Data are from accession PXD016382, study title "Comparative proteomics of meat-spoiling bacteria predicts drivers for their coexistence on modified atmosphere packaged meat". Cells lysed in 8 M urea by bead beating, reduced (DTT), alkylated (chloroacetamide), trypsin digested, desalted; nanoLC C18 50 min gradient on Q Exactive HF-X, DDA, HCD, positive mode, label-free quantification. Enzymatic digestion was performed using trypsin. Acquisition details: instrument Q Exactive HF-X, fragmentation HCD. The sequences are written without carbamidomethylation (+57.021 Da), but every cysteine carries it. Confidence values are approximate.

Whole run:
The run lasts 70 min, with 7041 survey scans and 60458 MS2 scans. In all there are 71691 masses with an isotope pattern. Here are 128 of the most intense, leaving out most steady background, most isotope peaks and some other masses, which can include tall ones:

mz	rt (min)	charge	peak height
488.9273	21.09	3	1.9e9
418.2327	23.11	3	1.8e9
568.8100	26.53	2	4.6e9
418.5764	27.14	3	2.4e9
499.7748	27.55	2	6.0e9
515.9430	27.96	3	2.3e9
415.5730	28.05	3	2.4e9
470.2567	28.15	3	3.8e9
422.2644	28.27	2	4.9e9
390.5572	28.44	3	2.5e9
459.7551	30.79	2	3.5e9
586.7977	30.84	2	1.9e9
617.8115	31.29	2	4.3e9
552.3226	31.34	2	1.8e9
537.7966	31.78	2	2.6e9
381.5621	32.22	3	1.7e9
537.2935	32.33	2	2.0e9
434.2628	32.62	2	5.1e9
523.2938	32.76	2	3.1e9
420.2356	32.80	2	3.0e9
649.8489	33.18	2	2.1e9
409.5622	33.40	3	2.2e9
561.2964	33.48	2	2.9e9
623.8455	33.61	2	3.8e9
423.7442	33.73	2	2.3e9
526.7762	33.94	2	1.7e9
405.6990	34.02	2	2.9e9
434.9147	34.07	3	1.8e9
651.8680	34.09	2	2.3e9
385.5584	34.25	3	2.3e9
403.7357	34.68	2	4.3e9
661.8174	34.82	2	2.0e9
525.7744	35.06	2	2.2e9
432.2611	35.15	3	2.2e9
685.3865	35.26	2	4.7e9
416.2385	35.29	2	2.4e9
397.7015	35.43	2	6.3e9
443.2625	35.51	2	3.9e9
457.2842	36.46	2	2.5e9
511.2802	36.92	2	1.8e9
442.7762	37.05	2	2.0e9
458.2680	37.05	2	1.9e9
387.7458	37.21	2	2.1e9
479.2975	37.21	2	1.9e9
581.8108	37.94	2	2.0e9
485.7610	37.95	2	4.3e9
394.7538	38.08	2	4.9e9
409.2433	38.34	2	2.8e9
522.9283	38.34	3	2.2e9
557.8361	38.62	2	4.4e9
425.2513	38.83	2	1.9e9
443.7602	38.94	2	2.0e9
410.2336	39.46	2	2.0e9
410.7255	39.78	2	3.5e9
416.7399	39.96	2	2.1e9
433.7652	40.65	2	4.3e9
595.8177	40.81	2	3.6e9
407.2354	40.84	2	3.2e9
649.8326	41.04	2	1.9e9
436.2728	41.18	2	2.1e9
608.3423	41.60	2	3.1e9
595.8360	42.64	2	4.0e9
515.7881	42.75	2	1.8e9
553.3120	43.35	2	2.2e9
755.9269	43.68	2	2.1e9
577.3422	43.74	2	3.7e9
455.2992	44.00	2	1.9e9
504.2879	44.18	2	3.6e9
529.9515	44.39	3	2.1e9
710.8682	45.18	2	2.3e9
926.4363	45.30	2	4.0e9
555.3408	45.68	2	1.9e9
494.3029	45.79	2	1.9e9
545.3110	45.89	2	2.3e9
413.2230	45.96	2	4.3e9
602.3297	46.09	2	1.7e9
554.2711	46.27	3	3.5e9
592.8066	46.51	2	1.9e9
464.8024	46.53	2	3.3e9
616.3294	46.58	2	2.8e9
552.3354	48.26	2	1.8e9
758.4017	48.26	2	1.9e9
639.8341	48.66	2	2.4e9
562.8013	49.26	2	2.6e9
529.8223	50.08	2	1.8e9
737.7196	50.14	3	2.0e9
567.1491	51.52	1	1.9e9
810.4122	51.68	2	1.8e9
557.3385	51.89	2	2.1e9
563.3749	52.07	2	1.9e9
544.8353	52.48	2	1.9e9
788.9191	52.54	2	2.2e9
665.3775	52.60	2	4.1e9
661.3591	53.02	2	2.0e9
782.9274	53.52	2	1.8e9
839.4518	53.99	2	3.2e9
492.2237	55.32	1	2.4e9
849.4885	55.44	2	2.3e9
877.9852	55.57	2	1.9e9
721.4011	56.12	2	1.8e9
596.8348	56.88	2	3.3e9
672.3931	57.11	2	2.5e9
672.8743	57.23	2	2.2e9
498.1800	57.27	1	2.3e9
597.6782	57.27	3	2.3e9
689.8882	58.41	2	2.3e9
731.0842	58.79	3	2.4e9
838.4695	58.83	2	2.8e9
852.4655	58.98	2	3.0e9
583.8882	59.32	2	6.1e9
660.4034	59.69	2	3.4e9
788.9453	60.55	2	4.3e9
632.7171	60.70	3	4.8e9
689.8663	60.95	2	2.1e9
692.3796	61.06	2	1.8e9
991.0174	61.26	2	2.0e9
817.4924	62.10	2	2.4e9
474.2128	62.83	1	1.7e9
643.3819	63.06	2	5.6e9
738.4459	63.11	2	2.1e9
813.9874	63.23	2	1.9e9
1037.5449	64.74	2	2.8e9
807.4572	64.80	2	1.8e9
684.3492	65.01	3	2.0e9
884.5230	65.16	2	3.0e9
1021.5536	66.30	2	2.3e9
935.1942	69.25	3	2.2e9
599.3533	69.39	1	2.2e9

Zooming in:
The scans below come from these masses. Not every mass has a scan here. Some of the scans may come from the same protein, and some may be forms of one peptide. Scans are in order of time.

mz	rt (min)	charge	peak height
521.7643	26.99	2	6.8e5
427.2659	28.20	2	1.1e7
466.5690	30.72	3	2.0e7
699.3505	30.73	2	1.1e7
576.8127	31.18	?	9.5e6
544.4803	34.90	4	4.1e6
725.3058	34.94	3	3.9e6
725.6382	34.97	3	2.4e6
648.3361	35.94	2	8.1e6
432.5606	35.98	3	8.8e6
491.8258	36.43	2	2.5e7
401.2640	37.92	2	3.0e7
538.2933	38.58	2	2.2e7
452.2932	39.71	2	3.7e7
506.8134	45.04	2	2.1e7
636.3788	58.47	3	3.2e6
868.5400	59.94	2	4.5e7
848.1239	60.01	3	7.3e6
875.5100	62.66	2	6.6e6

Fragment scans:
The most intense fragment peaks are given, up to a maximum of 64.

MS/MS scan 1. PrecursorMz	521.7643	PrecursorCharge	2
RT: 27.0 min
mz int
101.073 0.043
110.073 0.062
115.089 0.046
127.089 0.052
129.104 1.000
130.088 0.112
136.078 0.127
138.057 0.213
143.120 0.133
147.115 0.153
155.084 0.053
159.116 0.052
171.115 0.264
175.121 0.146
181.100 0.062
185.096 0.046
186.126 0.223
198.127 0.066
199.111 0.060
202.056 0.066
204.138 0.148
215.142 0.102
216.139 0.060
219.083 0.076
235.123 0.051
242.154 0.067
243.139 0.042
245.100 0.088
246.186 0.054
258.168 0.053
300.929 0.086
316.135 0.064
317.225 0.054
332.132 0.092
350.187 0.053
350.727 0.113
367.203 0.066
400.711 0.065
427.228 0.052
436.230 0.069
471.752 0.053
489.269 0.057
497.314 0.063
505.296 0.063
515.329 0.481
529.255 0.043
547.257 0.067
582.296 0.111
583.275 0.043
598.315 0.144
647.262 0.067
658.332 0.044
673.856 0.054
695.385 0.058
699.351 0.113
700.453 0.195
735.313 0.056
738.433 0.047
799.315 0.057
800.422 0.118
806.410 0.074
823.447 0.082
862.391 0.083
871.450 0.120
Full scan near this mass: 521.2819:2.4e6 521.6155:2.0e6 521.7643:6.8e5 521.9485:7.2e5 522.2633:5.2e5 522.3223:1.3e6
Candidates, best first:
#1 AM[+15.9949]QISQYGK isolated at M+1 - firm, 99%
Protein: NADPH:quinone reductase (CNY62_03590, A0A1D2KBN5)
Ion assignments: y1 = 147.12 | y2 = 204.14 | y3 = 367.20 | y5 = 582.30 | y6 = 695.39 | y7 = 823.45 | b2 = 219.08 | b5 = 547.26 | y1-H2O = 129.10 | y1-NH3 = 130.09 | y2-H2O = 186.13 | y7-NH3 = 806.41 | b2-CH4SO = 155.08 | b5-H2O = 529.26 | immonium Q = 101.07 | immonium Y = 136.08

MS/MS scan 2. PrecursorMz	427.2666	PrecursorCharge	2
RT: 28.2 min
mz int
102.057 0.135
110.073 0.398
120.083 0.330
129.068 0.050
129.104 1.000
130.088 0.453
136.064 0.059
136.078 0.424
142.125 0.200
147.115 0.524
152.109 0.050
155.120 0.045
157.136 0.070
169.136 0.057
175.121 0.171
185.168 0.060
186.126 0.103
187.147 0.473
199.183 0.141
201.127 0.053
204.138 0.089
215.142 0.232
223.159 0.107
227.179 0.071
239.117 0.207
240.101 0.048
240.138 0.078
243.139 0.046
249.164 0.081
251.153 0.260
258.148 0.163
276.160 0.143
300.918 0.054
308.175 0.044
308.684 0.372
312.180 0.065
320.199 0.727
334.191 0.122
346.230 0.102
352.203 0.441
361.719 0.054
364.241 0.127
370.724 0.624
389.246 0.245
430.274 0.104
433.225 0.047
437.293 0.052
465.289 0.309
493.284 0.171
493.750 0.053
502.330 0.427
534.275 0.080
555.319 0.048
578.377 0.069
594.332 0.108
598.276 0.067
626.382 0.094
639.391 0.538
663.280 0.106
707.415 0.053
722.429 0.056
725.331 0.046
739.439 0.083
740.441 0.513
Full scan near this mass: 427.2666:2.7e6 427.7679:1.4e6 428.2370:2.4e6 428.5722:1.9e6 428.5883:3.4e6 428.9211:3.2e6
Candidates, best first:
#1 ITHLIEK - firm, 99%
Protein: NADPH:quinone reductase (CNY62_03590, A0A1D2KBN5)
Ion assignments: y1 = 147.12 | y2 = 276.16 | y3 = 389.25 | y4 = 502.33 | y5 = 639.39 | y5 2+ = 320.20 | y6 = 740.44 | y6 2+ = 370.72 | b2 = 215.14 | b3 = 352.20 | b4 = 465.29 | b5 = 578.38 | b6 = 707.42 | y1-H2O = 129.10 | y1-NH3 = 130.09 | y2-H2O = 258.15 | y6-H2O = 722.43 | y6-H2O 2+ = 361.72 | b3-H2O = 334.19 | a2 = 187.15 | a4 = 437.29 | int LI-CO = 199.18 | int HL-CO = 223.16 | int LI = 227.18 | int TH = 239.12 | int IE = 243.14 | int HL = 251.15 | int HLI = 364.24 | int HLIE = 493.28 | immonium E = 102.06 | immonium H = 110.07

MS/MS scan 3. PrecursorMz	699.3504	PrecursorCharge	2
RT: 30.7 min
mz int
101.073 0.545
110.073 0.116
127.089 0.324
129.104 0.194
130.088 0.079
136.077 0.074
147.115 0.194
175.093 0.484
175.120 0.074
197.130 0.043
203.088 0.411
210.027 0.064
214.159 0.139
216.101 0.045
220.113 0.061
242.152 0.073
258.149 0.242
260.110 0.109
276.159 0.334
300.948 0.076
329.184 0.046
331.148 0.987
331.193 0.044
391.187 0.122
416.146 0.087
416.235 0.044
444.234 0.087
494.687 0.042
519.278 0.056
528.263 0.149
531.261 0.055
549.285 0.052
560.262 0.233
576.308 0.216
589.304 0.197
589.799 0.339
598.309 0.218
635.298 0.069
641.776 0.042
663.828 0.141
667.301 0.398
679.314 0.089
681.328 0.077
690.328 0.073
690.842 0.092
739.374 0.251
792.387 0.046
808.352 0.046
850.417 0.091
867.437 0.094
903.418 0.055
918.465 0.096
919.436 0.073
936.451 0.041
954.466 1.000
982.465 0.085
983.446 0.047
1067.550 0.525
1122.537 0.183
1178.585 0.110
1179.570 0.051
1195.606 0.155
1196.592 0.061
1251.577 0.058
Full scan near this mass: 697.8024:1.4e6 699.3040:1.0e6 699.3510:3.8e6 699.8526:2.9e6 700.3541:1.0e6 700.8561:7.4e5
Candidates, best first:
#1 AMQISQYGKDEK - firm, 99%
Protein: NADPH:quinone reductase (CNY62_03590, A0A1D2KBN5)
Ion assignments: y1 = 147.12 | y2 = 276.16 | y3 = 391.19 | y4 = 519.28 | y5 = 576.31 | y6 = 739.37 | y7 = 867.44 | y8 = 954.47 | y9 = 1067.55 | y10 = 1195.61 | y10 2+ = 598.31 | y11 2+ = 663.83 | b2 = 203.09 | b3 = 331.15 | b4 = 444.23 | b5 = 531.26 | b10 = 1122.54 | b11 = 1251.58 | y1-H2O = 129.10 | y1-NH3 = 130.09 | y2-H2O = 258.15 | y7-NH3 = 850.42 | y8-H2O = 936.45 | y10-NH3 = 1178.59 | y10-H2O 2+ = 589.30 | y10-NH3 2+ = 589.80 | a2 = 175.09 | a4 = 416.24 | p-NH3 2+ = 690.84 | int QI-CO = 214.16 | int SQ = 216.10 | int QI = 242.15 | int MQ = 260.11 | int QIS = 329.18 | immonium Q = 101.07 | immonium Y = 136.08

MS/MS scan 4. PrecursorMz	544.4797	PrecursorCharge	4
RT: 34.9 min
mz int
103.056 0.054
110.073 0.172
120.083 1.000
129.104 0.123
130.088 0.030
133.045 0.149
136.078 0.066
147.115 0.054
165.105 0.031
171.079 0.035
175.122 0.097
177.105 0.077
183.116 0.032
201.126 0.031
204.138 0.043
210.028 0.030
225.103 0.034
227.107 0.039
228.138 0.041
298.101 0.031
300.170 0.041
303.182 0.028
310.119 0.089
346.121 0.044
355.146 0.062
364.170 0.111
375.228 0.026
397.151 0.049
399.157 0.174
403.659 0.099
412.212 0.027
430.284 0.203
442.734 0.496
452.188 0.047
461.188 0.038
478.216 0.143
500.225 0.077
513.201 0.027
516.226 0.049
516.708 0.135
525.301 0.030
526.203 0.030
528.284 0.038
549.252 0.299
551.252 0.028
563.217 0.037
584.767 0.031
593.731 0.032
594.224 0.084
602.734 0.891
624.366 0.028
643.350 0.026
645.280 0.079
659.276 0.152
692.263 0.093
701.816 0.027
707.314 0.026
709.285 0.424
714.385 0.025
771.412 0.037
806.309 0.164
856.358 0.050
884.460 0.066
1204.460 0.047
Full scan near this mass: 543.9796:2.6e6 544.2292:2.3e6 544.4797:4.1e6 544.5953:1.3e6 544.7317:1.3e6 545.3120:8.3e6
Candidates, best first:
#1 HCQHENPEGDLFCANCGK isolated at M+2 - firm, 99%
Protein: Uncharacterized protein (CNY62_00430, A0A1D2L5Z1)
Ion assignments: y1 = 147.12 | y2 = 204.14 | y3 = 364.17 | y4 = 478.22 | y5 = 549.25 | y6 = 709.29 | y6 2+ = 355.15 | y7 = 856.36 | b2 = 298.10 | b4 = 563.22 | b5 = 692.26 | b6 = 806.31 | b6 2+ = 403.66 | b7 2+ = 452.19 | b8 2+ = 516.71 | b10 = 1204.46 | b10 2+ = 602.73 | b11 2+ = 659.28 | y1-H2O = 129.10 | y1-NH3 = 130.09 | y4-NH3 = 461.19 | b10-H2O 2+ = 593.73 | b10-NH3 2+ = 594.22 | int PE = 227.11 | int CAN = 346.12 | int PEGD = 399.16 | immonium H = 110.07 | immonium F = 120.08 | immonium C(cam) = 133.05

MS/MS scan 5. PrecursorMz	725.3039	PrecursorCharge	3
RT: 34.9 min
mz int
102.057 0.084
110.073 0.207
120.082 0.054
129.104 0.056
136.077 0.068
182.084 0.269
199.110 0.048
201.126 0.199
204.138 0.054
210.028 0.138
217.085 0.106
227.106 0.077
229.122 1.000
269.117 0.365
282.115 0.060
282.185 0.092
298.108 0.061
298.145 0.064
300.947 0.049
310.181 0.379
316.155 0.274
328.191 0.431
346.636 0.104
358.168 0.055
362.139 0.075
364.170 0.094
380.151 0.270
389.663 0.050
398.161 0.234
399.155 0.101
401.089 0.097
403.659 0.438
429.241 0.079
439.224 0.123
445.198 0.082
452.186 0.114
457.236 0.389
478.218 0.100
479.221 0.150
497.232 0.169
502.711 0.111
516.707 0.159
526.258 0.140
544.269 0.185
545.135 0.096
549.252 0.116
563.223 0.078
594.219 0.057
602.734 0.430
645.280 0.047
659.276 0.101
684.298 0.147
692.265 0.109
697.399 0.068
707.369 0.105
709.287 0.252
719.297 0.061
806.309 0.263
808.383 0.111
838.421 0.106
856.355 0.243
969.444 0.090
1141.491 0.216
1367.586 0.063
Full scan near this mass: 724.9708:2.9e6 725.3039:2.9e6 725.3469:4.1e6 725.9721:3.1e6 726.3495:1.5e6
Candidates, best first:
#1 HCQHENPEGDLFCANCGK isolated at M+1 - firm, 99%
Protein: Uncharacterized protein (CNY62_00430, A0A1D2L5Z1)
Ion assignments: y2 = 204.14 | y3 = 364.17 | y4 = 478.22 | y5 = 549.25 | y6 = 709.29 | y7 = 856.36 | y8 = 969.44 | y10 = 1141.49 | y12 = 1367.59 | y12 2+ = 684.30 | b4 = 563.22 | b4 2+ = 282.12 | b5 = 692.27 | b5 2+ = 346.64 | b6 = 806.31 | b6 2+ = 403.66 | b7 2+ = 452.19 | b8 2+ = 516.71 | b10 2+ = 602.73 | b11 2+ = 659.28 | y1-H2O = 129.10 | b10-NH3 2+ = 594.22 | a3 = 398.16 | p-NH3 3+ = 719.30 | int PEGD = 399.16 | immonium E = 102.06 | immonium H = 110.07 | immonium F = 120.08

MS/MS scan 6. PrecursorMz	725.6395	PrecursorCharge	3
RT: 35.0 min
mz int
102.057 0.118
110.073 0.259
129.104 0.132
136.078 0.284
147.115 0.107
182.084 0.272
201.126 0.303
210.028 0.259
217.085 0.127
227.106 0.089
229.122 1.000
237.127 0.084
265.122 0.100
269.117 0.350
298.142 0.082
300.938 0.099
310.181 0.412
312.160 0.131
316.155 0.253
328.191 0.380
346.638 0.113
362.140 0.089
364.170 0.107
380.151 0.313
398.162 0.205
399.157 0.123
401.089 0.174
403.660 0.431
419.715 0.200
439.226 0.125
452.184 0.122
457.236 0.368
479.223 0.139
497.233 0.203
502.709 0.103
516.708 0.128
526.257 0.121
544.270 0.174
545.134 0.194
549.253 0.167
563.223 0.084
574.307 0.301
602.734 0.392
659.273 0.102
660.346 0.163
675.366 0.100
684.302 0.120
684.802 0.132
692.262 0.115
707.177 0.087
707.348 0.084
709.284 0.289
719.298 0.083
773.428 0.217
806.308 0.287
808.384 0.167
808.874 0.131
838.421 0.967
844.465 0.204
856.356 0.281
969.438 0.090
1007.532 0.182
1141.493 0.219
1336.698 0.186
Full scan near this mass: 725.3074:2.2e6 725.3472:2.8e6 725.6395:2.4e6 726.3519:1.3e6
Candidates, best first:
#1 HCQHENPEGDLFCANCGK isolated at M+2 - firm, 99%
Protein: Uncharacterized protein (CNY62_00430, A0A1D2L5Z1)
Ion assignments: y1 = 147.12 | y3 = 364.17 | y5 = 549.25 | y6 = 709.28 | y7 = 856.36 | y8 = 969.44 | y10 = 1141.49 | y12 2+ = 684.30 | b4 = 563.22 | b5 = 692.26 | b5 2+ = 346.64 | b6 = 806.31 | b6 2+ = 403.66 | b7 2+ = 452.18 | b8 2+ = 516.71 | b10 2+ = 602.73 | b11 2+ = 659.27 | y1-H2O = 129.10 | a3 = 398.16 | p-NH3 3+ = 719.30 | int PEGD = 399.16 | immonium E = 102.06 | immonium H = 110.07 | y12 2+ 13C = 684.80

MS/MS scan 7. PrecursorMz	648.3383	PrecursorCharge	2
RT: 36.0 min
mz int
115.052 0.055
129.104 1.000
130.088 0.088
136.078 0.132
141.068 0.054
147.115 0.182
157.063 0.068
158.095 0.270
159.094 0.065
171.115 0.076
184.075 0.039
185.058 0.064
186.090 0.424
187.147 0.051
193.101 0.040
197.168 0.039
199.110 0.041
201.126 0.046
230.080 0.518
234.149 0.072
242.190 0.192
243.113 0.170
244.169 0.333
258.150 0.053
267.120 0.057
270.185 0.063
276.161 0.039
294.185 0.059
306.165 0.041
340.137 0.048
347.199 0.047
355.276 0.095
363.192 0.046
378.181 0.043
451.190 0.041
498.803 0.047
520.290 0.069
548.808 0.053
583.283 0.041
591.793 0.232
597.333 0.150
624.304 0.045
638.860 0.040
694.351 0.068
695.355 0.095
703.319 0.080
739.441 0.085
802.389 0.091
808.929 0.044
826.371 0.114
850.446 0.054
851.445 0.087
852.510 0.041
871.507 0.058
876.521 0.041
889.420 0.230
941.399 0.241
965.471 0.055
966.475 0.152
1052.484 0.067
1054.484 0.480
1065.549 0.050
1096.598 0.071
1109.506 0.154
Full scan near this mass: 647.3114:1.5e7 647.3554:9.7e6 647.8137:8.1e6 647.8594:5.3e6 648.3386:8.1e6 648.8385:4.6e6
Candidates, best first:
#1 IKIDSDNFSEK - firm, 99%
Protein: Uncharacterized protein (CNY62_00430, A0A1D2L5Z1)
Ion assignments: y1 = 147.12 | y2 = 276.16 | y3 = 363.19 | y5 = 624.30 | y7 = 826.37 | y8 = 941.40 | y9 = 1054.48 | y10 2+ = 591.79 | b2 = 242.19 | b3 = 355.28 | y1-H2O = 129.10 | y1-NH3 = 130.09 | y2-H2O = 258.15 | y10-NH3 2+ = 583.28

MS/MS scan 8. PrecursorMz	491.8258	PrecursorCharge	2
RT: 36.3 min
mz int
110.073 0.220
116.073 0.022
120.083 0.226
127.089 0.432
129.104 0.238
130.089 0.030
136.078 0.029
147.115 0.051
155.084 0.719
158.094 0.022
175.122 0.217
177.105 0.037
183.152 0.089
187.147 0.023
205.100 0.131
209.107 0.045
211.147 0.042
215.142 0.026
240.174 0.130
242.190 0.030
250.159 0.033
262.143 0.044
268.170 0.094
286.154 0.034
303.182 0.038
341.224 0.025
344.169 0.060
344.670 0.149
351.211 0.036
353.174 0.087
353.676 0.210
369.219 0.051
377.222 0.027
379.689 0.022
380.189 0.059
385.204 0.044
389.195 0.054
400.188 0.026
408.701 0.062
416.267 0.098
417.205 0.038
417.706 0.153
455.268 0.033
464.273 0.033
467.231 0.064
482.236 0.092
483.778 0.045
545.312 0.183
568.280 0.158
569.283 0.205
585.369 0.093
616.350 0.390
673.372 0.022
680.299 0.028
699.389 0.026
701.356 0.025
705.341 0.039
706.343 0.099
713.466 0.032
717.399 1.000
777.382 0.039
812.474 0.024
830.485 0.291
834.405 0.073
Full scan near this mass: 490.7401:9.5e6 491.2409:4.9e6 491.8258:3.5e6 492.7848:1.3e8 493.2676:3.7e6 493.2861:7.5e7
Candidates, best first:
#1 GVIKPIIDK - good, 90%
Protein: NADPH:quinone reductase (CNY62_03590, A0A1D2KBN5)
Ion assignments: y1 = 147.12 | y2 = 262.14 | y5 = 585.37 | y6 = 713.47 | y1-NH3 = 130.09 | a2 = 129.10 | a3 = 242.19

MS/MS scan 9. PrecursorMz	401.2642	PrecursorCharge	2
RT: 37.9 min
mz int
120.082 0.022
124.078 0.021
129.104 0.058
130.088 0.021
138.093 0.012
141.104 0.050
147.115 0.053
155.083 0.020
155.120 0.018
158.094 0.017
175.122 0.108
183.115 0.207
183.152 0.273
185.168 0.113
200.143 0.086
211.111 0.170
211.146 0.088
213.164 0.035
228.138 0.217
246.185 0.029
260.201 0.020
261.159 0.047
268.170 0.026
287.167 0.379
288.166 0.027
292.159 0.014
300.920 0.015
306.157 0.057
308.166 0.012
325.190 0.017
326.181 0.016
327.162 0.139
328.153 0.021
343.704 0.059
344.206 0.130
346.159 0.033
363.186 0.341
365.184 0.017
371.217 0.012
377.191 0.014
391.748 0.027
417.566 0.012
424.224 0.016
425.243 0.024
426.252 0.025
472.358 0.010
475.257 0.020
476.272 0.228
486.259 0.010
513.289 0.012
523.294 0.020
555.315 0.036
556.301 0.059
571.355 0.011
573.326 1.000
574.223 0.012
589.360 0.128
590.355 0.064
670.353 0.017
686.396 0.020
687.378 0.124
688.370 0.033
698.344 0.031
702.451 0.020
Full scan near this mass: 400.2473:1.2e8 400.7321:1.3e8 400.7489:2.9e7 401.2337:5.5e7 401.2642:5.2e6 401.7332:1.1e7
Candidates, best first:
#1 VILTEVK - good, 90%
Protein: NADPH:quinone reductase (CNY62_03590, A0A1D2KBN5)
Ion assignments: y1 = 147.12 | y2 = 246.19 | y5 = 589.36 | y6 = 702.45 | b2 = 213.16 | y1-H2O = 129.10 | y1-NH3 = 130.09 | y5-H2O = 571.36 | a2 = 185.17

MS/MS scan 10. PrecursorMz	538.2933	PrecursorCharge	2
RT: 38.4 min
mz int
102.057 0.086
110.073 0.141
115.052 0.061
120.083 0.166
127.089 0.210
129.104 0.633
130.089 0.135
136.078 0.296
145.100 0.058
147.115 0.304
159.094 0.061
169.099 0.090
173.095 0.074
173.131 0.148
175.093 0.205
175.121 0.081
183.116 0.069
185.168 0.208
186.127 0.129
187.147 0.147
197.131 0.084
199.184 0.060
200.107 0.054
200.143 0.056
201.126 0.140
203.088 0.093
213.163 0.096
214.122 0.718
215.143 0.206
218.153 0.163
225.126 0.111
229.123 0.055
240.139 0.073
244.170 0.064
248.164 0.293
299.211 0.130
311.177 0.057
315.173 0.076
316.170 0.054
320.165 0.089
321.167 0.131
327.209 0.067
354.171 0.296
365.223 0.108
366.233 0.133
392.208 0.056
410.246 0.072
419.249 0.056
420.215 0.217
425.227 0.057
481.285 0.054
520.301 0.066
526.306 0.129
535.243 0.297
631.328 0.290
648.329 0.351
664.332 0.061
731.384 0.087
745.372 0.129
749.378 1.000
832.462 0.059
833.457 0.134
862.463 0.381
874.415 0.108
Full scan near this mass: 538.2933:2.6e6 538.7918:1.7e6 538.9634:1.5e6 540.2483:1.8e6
Candidates, best first:
#1 GGVITIDGDTK - firm, 99%
Protein: Uncharacterized protein (CNY62_00430, A0A1D2L5Z1)
Ion assignments: y1 = 147.12 | y2 = 248.16 | y4 = 420.22 | y5 = 535.24 | y6 = 648.33 | y7 = 749.38 | y8 = 862.46 | b2 = 115.05 | b3 = 214.12 | b4 = 327.21 | y1-H2O = 129.10 | y1-NH3 = 130.09 | b5-H2O = 410.25 | a3 = 186.13 | a4 = 299.21

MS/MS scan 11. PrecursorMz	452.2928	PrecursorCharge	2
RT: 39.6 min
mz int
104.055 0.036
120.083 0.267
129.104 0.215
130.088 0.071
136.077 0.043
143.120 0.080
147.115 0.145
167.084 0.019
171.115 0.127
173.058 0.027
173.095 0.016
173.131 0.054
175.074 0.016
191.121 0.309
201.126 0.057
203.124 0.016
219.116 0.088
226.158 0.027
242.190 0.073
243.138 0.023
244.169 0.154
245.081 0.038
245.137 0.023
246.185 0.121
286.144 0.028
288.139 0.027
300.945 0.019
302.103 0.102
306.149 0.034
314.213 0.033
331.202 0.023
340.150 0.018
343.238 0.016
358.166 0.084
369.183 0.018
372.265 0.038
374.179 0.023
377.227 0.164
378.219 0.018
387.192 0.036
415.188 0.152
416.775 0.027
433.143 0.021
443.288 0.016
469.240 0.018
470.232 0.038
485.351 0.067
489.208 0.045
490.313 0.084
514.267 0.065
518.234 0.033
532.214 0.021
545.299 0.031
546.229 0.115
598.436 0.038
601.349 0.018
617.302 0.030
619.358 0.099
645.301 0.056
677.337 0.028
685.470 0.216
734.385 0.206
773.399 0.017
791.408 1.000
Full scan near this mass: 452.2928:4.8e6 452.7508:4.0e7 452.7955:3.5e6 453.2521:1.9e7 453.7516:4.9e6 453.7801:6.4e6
Candidates, best first:
#1 AFSILKPK - firm, 99%
Protein: NADPH:quinone reductase (CNY62_03590, A0A1D2KBN5)
Ion assignments: y1 = 147.12 | y2 = 244.17 | y3 = 372.27 | y4 = 485.35 | y5 = 598.44 | y6 = 685.47 | y6 2+ = 343.24 | y7 2+ = 416.78 | b2 = 219.12 | b3 = 306.15 | y1-H2O = 129.10 | y1-NH3 = 130.09 | y2-H2O = 226.16 | b3-H2O = 288.14 | a2 = 191.12 | p-H2O 2+ = 443.29 | int SIL = 314.21 | immonium F = 120.08
Likely also present: IGDEIMVK, charge 2, m/z 452.75; its peaks: b2 = 171.12 | y2 = 246.19 | b3 = 286.14 | y3 = 377.23 | b4 = 415.19 | y4 = 490.31 | y5 = 619.36 | y6 = 734.39 | y7 = 791.41

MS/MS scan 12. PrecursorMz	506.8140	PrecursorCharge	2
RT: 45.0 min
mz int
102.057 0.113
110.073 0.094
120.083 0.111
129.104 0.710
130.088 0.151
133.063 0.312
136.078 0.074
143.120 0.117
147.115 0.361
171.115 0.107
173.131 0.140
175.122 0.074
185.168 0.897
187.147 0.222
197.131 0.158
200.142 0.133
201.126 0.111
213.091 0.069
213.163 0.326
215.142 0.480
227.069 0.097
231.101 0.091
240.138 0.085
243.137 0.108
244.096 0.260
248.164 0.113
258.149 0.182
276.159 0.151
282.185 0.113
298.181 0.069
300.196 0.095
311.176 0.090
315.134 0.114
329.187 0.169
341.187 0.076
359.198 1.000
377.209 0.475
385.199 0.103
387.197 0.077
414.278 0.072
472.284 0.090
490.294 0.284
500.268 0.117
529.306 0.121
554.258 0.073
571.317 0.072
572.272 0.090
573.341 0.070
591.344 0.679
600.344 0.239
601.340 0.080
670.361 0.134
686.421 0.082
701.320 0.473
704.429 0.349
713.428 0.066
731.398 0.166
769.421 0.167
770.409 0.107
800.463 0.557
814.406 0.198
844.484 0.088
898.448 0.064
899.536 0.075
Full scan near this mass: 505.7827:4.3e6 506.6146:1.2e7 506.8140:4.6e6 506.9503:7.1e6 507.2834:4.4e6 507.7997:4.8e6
Candidates, best first:
#1 IVSIAGIPDK - firm, 99%
Protein: NADPH:quinone reductase (CNY62_03590, A0A1D2KBN5)
Ion assignments: y1 = 147.12 | y3 = 359.20 | y4 = 472.28 | y5 = 529.31 | y6 = 600.34 | y7 = 713.43 | y8 = 800.46 | y9 = 899.54 | b2 = 213.16 | b3 = 300.20 | y1-H2O = 129.10 | y1-NH3 = 130.09 | y3-H2O = 341.19 | b3-H2O = 282.19 | a2 = 185.17 | int SIAG = 329.19
Likely also present: DQAKEEILTLTEK, charge 3, m/z 506.62; its peaks: b2 = 244.10 | y2 = 276.16 | b3 = 315.13 | y3 = 377.21 | y4 = 490.29 | y5 = 591.34 | b6 = 701.32 | y6 = 704.43 | b7 = 814.41

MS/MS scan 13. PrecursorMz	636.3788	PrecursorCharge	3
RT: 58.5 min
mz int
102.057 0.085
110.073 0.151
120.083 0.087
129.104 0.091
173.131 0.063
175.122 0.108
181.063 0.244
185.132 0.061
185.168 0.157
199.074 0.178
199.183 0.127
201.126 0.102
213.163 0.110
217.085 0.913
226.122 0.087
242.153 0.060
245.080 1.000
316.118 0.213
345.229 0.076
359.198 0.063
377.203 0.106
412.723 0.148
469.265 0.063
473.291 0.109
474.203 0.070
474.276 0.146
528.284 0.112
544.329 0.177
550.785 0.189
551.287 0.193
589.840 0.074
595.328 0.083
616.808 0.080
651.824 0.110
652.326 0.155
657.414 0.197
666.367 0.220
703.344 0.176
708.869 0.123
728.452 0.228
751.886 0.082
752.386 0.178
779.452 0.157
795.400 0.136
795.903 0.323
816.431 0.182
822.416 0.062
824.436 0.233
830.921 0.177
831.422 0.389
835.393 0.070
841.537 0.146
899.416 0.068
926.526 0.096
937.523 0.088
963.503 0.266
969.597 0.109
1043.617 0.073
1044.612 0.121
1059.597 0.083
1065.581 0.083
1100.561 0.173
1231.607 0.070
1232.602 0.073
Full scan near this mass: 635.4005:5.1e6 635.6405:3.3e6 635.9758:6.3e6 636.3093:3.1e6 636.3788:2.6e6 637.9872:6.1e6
Candidates, best first:
#1 REELPQAIQLALAINAR isolated at M+1 - firm, 99%
Protein: NADPH:quinone reductase (CNY62_03590, A0A1D2KBN5)
Ion assignments: y1 = 175.12 | y4 = 473.29 | y5 = 544.33 | y6 = 657.41 | y7 = 728.45 | y8 = 841.54 | y9 = 969.60 | b4 = 528.28 | b6 2+ = 377.20 | b7 = 824.44 | b7 2+ = 412.72 | b8 = 937.52 | b8 2+ = 469.27 | b9 = 1065.58 | b10 2+ = 589.84 | immonium E = 102.06

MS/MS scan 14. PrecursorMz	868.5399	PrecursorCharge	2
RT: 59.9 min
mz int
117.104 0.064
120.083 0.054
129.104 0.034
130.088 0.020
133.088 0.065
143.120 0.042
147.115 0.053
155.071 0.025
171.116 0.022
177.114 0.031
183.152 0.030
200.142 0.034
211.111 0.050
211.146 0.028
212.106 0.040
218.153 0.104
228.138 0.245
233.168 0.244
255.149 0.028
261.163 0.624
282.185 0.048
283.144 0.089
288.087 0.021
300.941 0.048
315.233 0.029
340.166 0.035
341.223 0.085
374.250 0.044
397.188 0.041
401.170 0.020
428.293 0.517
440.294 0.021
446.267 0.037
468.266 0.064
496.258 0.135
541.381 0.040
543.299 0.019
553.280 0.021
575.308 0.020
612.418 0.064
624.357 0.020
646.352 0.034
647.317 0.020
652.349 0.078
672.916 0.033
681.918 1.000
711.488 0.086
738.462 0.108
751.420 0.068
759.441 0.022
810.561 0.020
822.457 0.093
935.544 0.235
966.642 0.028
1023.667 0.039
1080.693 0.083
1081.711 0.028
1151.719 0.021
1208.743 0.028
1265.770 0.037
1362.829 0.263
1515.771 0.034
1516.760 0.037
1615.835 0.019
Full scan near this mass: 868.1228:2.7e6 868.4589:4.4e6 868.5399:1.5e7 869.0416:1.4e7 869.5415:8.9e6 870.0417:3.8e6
Candidates, best first:
#1 IFIPGGAGGVGVVAIPIAK - firm, 99%
Protein: NADPH:quinone reductase (CNY62_03590, A0A1D2KBN5)
Ion assignments: y1 = 147.12 | y2 = 218.15 | y4 = 428.29 | y5 = 541.38 | y6 = 612.42 | y7 = 711.49 | y8 = 810.56 | y10 = 966.64 | y11 = 1023.67 | y12 = 1080.69 | y13 = 1151.72 | y14 = 1208.74 | y15 = 1265.77 | y16 = 1362.83 | y16 2+ = 681.92 | y17 2+ = 738.46 | b2 = 261.16 | b3 = 374.25 | y1-H2O = 129.10 | y1-NH3 = 130.09 | y2-H2O = 200.14 | a2 = 233.17 | int VA-CO = 143.12 | int VA = 171.12 | int IP-CO = 183.15 | int IP = 211.15 | int PGG = 212.11 | int AIP = 282.19 | int PGGA = 283.14 | int PGGAG = 340.17 | int PGGAGG = 397.19 | immonium F = 120.08

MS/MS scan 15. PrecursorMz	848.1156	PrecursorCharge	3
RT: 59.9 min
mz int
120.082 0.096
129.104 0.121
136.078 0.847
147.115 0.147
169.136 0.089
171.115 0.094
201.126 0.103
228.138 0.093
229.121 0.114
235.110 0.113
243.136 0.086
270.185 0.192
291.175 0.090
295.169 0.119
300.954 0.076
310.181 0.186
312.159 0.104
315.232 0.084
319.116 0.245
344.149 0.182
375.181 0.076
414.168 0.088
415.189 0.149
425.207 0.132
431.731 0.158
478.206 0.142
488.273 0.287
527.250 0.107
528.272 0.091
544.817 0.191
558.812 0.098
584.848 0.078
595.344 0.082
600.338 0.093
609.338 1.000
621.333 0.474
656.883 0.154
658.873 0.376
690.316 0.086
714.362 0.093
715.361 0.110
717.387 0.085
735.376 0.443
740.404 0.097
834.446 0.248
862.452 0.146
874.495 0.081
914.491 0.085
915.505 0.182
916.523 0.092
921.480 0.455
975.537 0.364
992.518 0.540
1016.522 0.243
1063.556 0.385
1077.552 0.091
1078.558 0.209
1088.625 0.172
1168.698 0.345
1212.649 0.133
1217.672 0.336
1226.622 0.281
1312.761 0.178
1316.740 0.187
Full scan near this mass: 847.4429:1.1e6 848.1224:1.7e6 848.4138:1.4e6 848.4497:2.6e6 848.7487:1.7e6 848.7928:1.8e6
Candidates, best first:
#1 TPAVGAHDILIEVYAASVNPVDYK - good, 90%
Protein: NADPH:quinone reductase (CNY62_03590, A0A1D2KBN5)
Ion assignments: y1 = 147.12 | y2 = 310.18 | y3 = 425.21 | y5 = 621.33 | y6 = 735.38 | y7 = 834.45 | y8 = 921.48 | y9 = 992.52 | y10 = 1063.56 | y11 = 1226.62 | b9 = 862.45 | b9 2+ = 431.73 | b10 = 975.54 | b10 2+ = 488.27 | b11 = 1088.63 | b11 2+ = 544.82 | b12 = 1217.67 | b12 2+ = 609.34 | b13 = 1316.74 | b13 2+ = 658.87 | b14 2+ = 740.40 | y1-H2O = 129.10 | y23-NH3 2+ = 1212.65 | b12-H2O 2+ = 600.34 | a2 = 171.12 | int DI-CO = 201.13 | int AVG = 228.14 | int DI = 229.12 | int YA = 235.11 | int IE = 243.14 | int PVD = 312.16 | immonium Y = 136.08

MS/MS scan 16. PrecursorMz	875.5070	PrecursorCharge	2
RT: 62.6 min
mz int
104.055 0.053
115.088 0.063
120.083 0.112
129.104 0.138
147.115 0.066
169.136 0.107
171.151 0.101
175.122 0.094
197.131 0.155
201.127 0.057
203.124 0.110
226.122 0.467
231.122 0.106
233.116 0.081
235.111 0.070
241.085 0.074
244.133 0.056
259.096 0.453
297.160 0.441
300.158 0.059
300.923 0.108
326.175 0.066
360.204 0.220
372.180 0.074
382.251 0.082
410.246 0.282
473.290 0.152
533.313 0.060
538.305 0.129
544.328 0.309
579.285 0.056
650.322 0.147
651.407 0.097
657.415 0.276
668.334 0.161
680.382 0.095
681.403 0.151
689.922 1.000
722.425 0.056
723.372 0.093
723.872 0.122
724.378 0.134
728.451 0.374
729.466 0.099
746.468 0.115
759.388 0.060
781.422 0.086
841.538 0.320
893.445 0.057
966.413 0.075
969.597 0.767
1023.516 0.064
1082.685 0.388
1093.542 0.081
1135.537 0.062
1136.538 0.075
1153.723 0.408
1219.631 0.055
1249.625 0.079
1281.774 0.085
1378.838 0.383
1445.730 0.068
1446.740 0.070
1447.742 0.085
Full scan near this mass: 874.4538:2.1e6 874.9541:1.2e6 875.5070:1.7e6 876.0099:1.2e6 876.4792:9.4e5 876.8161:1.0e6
Candidates, best first:
#1 EELPQAIQLALAINAR - firm, 99%
Protein: NADPH:quinone reductase (CNY62_03590, A0A1D2KBN5)
Ion assignments: y1 = 175.12 | y3 = 360.20 | y4 = 473.29 | y5 = 544.33 | y6 = 657.42 | y7 = 728.45 | y8 = 841.54 | y9 = 969.60 | y10 = 1082.69 | y11 = 1153.72 | y12 = 1281.77 | y13 = 1378.84 | y13 2+ = 689.92 | y14 2+ = 746.47 | b2 = 259.10 | b3 = 372.18 | b6 = 668.33 | b7 = 781.42 | y13-NH3 2+ = 681.40 | b2-H2O = 241.09 | b5-H2O = 579.29 | b6-H2O = 650.32 | int PQ = 226.12 | int PQA = 297.16 | int LPQA = 410.25 | int PQAIQ = 538.31

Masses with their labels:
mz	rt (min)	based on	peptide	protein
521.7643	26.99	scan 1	AM[+15.9949]QISQYGK isolated at M+1	NADPH:quinone reductase (A0A1D2KBN5)
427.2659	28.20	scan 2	ITHLIEK	NADPH:quinone reductase (A0A1D2KBN5)
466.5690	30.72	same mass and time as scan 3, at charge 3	AMQISQYGKDEK	NADPH:quinone reductase (A0A1D2KBN5)
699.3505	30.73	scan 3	AMQISQYGKDEK	NADPH:quinone reductase (A0A1D2KBN5)
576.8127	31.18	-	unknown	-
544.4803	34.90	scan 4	HCQHENPEGDLFCANCGK isolated at M+2	Uncharacterized protein (A0A1D2L5Z1)
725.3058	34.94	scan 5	HCQHENPEGDLFCANCGK isolated at M+1	Uncharacterized protein (A0A1D2L5Z1)
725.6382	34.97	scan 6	HCQHENPEGDLFCANCGK isolated at M+2	Uncharacterized protein (A0A1D2L5Z1)
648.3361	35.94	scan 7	IKIDSDNFSEK	Uncharacterized protein (A0A1D2L5Z1)
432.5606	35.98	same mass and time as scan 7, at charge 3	IKIDSDNFSEK	Uncharacterized protein (A0A1D2L5Z1)
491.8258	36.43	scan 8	GVIKPIIDK	NADPH:quinone reductase (A0A1D2KBN5)
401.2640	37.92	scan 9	VILTEVK	NADPH:quinone reductase (A0A1D2KBN5)
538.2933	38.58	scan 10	GGVITIDGDTK	Uncharacterized protein (A0A1D2L5Z1)
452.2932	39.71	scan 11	AFSILKPK	NADPH:quinone reductase (A0A1D2KBN5)
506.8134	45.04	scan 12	IVSIAGIPDK	NADPH:quinone reductase (A0A1D2KBN5)
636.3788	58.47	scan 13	REELPQAIQLALAINAR isolated at M+1	NADPH:quinone reductase (A0A1D2KBN5)
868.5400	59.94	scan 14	IFIPGGAGGVGVVAIPIAK	NADPH:quinone reductase (A0A1D2KBN5)
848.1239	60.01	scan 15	TPAVGAHDILIEVYAASVNPVDYK	NADPH:quinone reductase (A0A1D2KBN5)
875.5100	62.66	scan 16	EELPQAIQLALAINAR	NADPH:quinone reductase (A0A1D2KBN5)

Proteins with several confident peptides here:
- Scans 1, 2, 3, 8, 9, 11, 12, 13, 14, 15 and 16: 11 peptides of NADPH:quinone reductase (CNY62_03590, A0A1D2KBN5). These scans cover residues 3-45, 148-166, 222-229, 232-241, 246-262 and 290-305 of its 337 residues.
- Scans 4, 5, 6, 7 and 10: 3 peptides of Uncharacterized protein (CNY62_00430, A0A1D2L5Z1). These scans cover residues 6-23 and 228-249 of its 516 residues.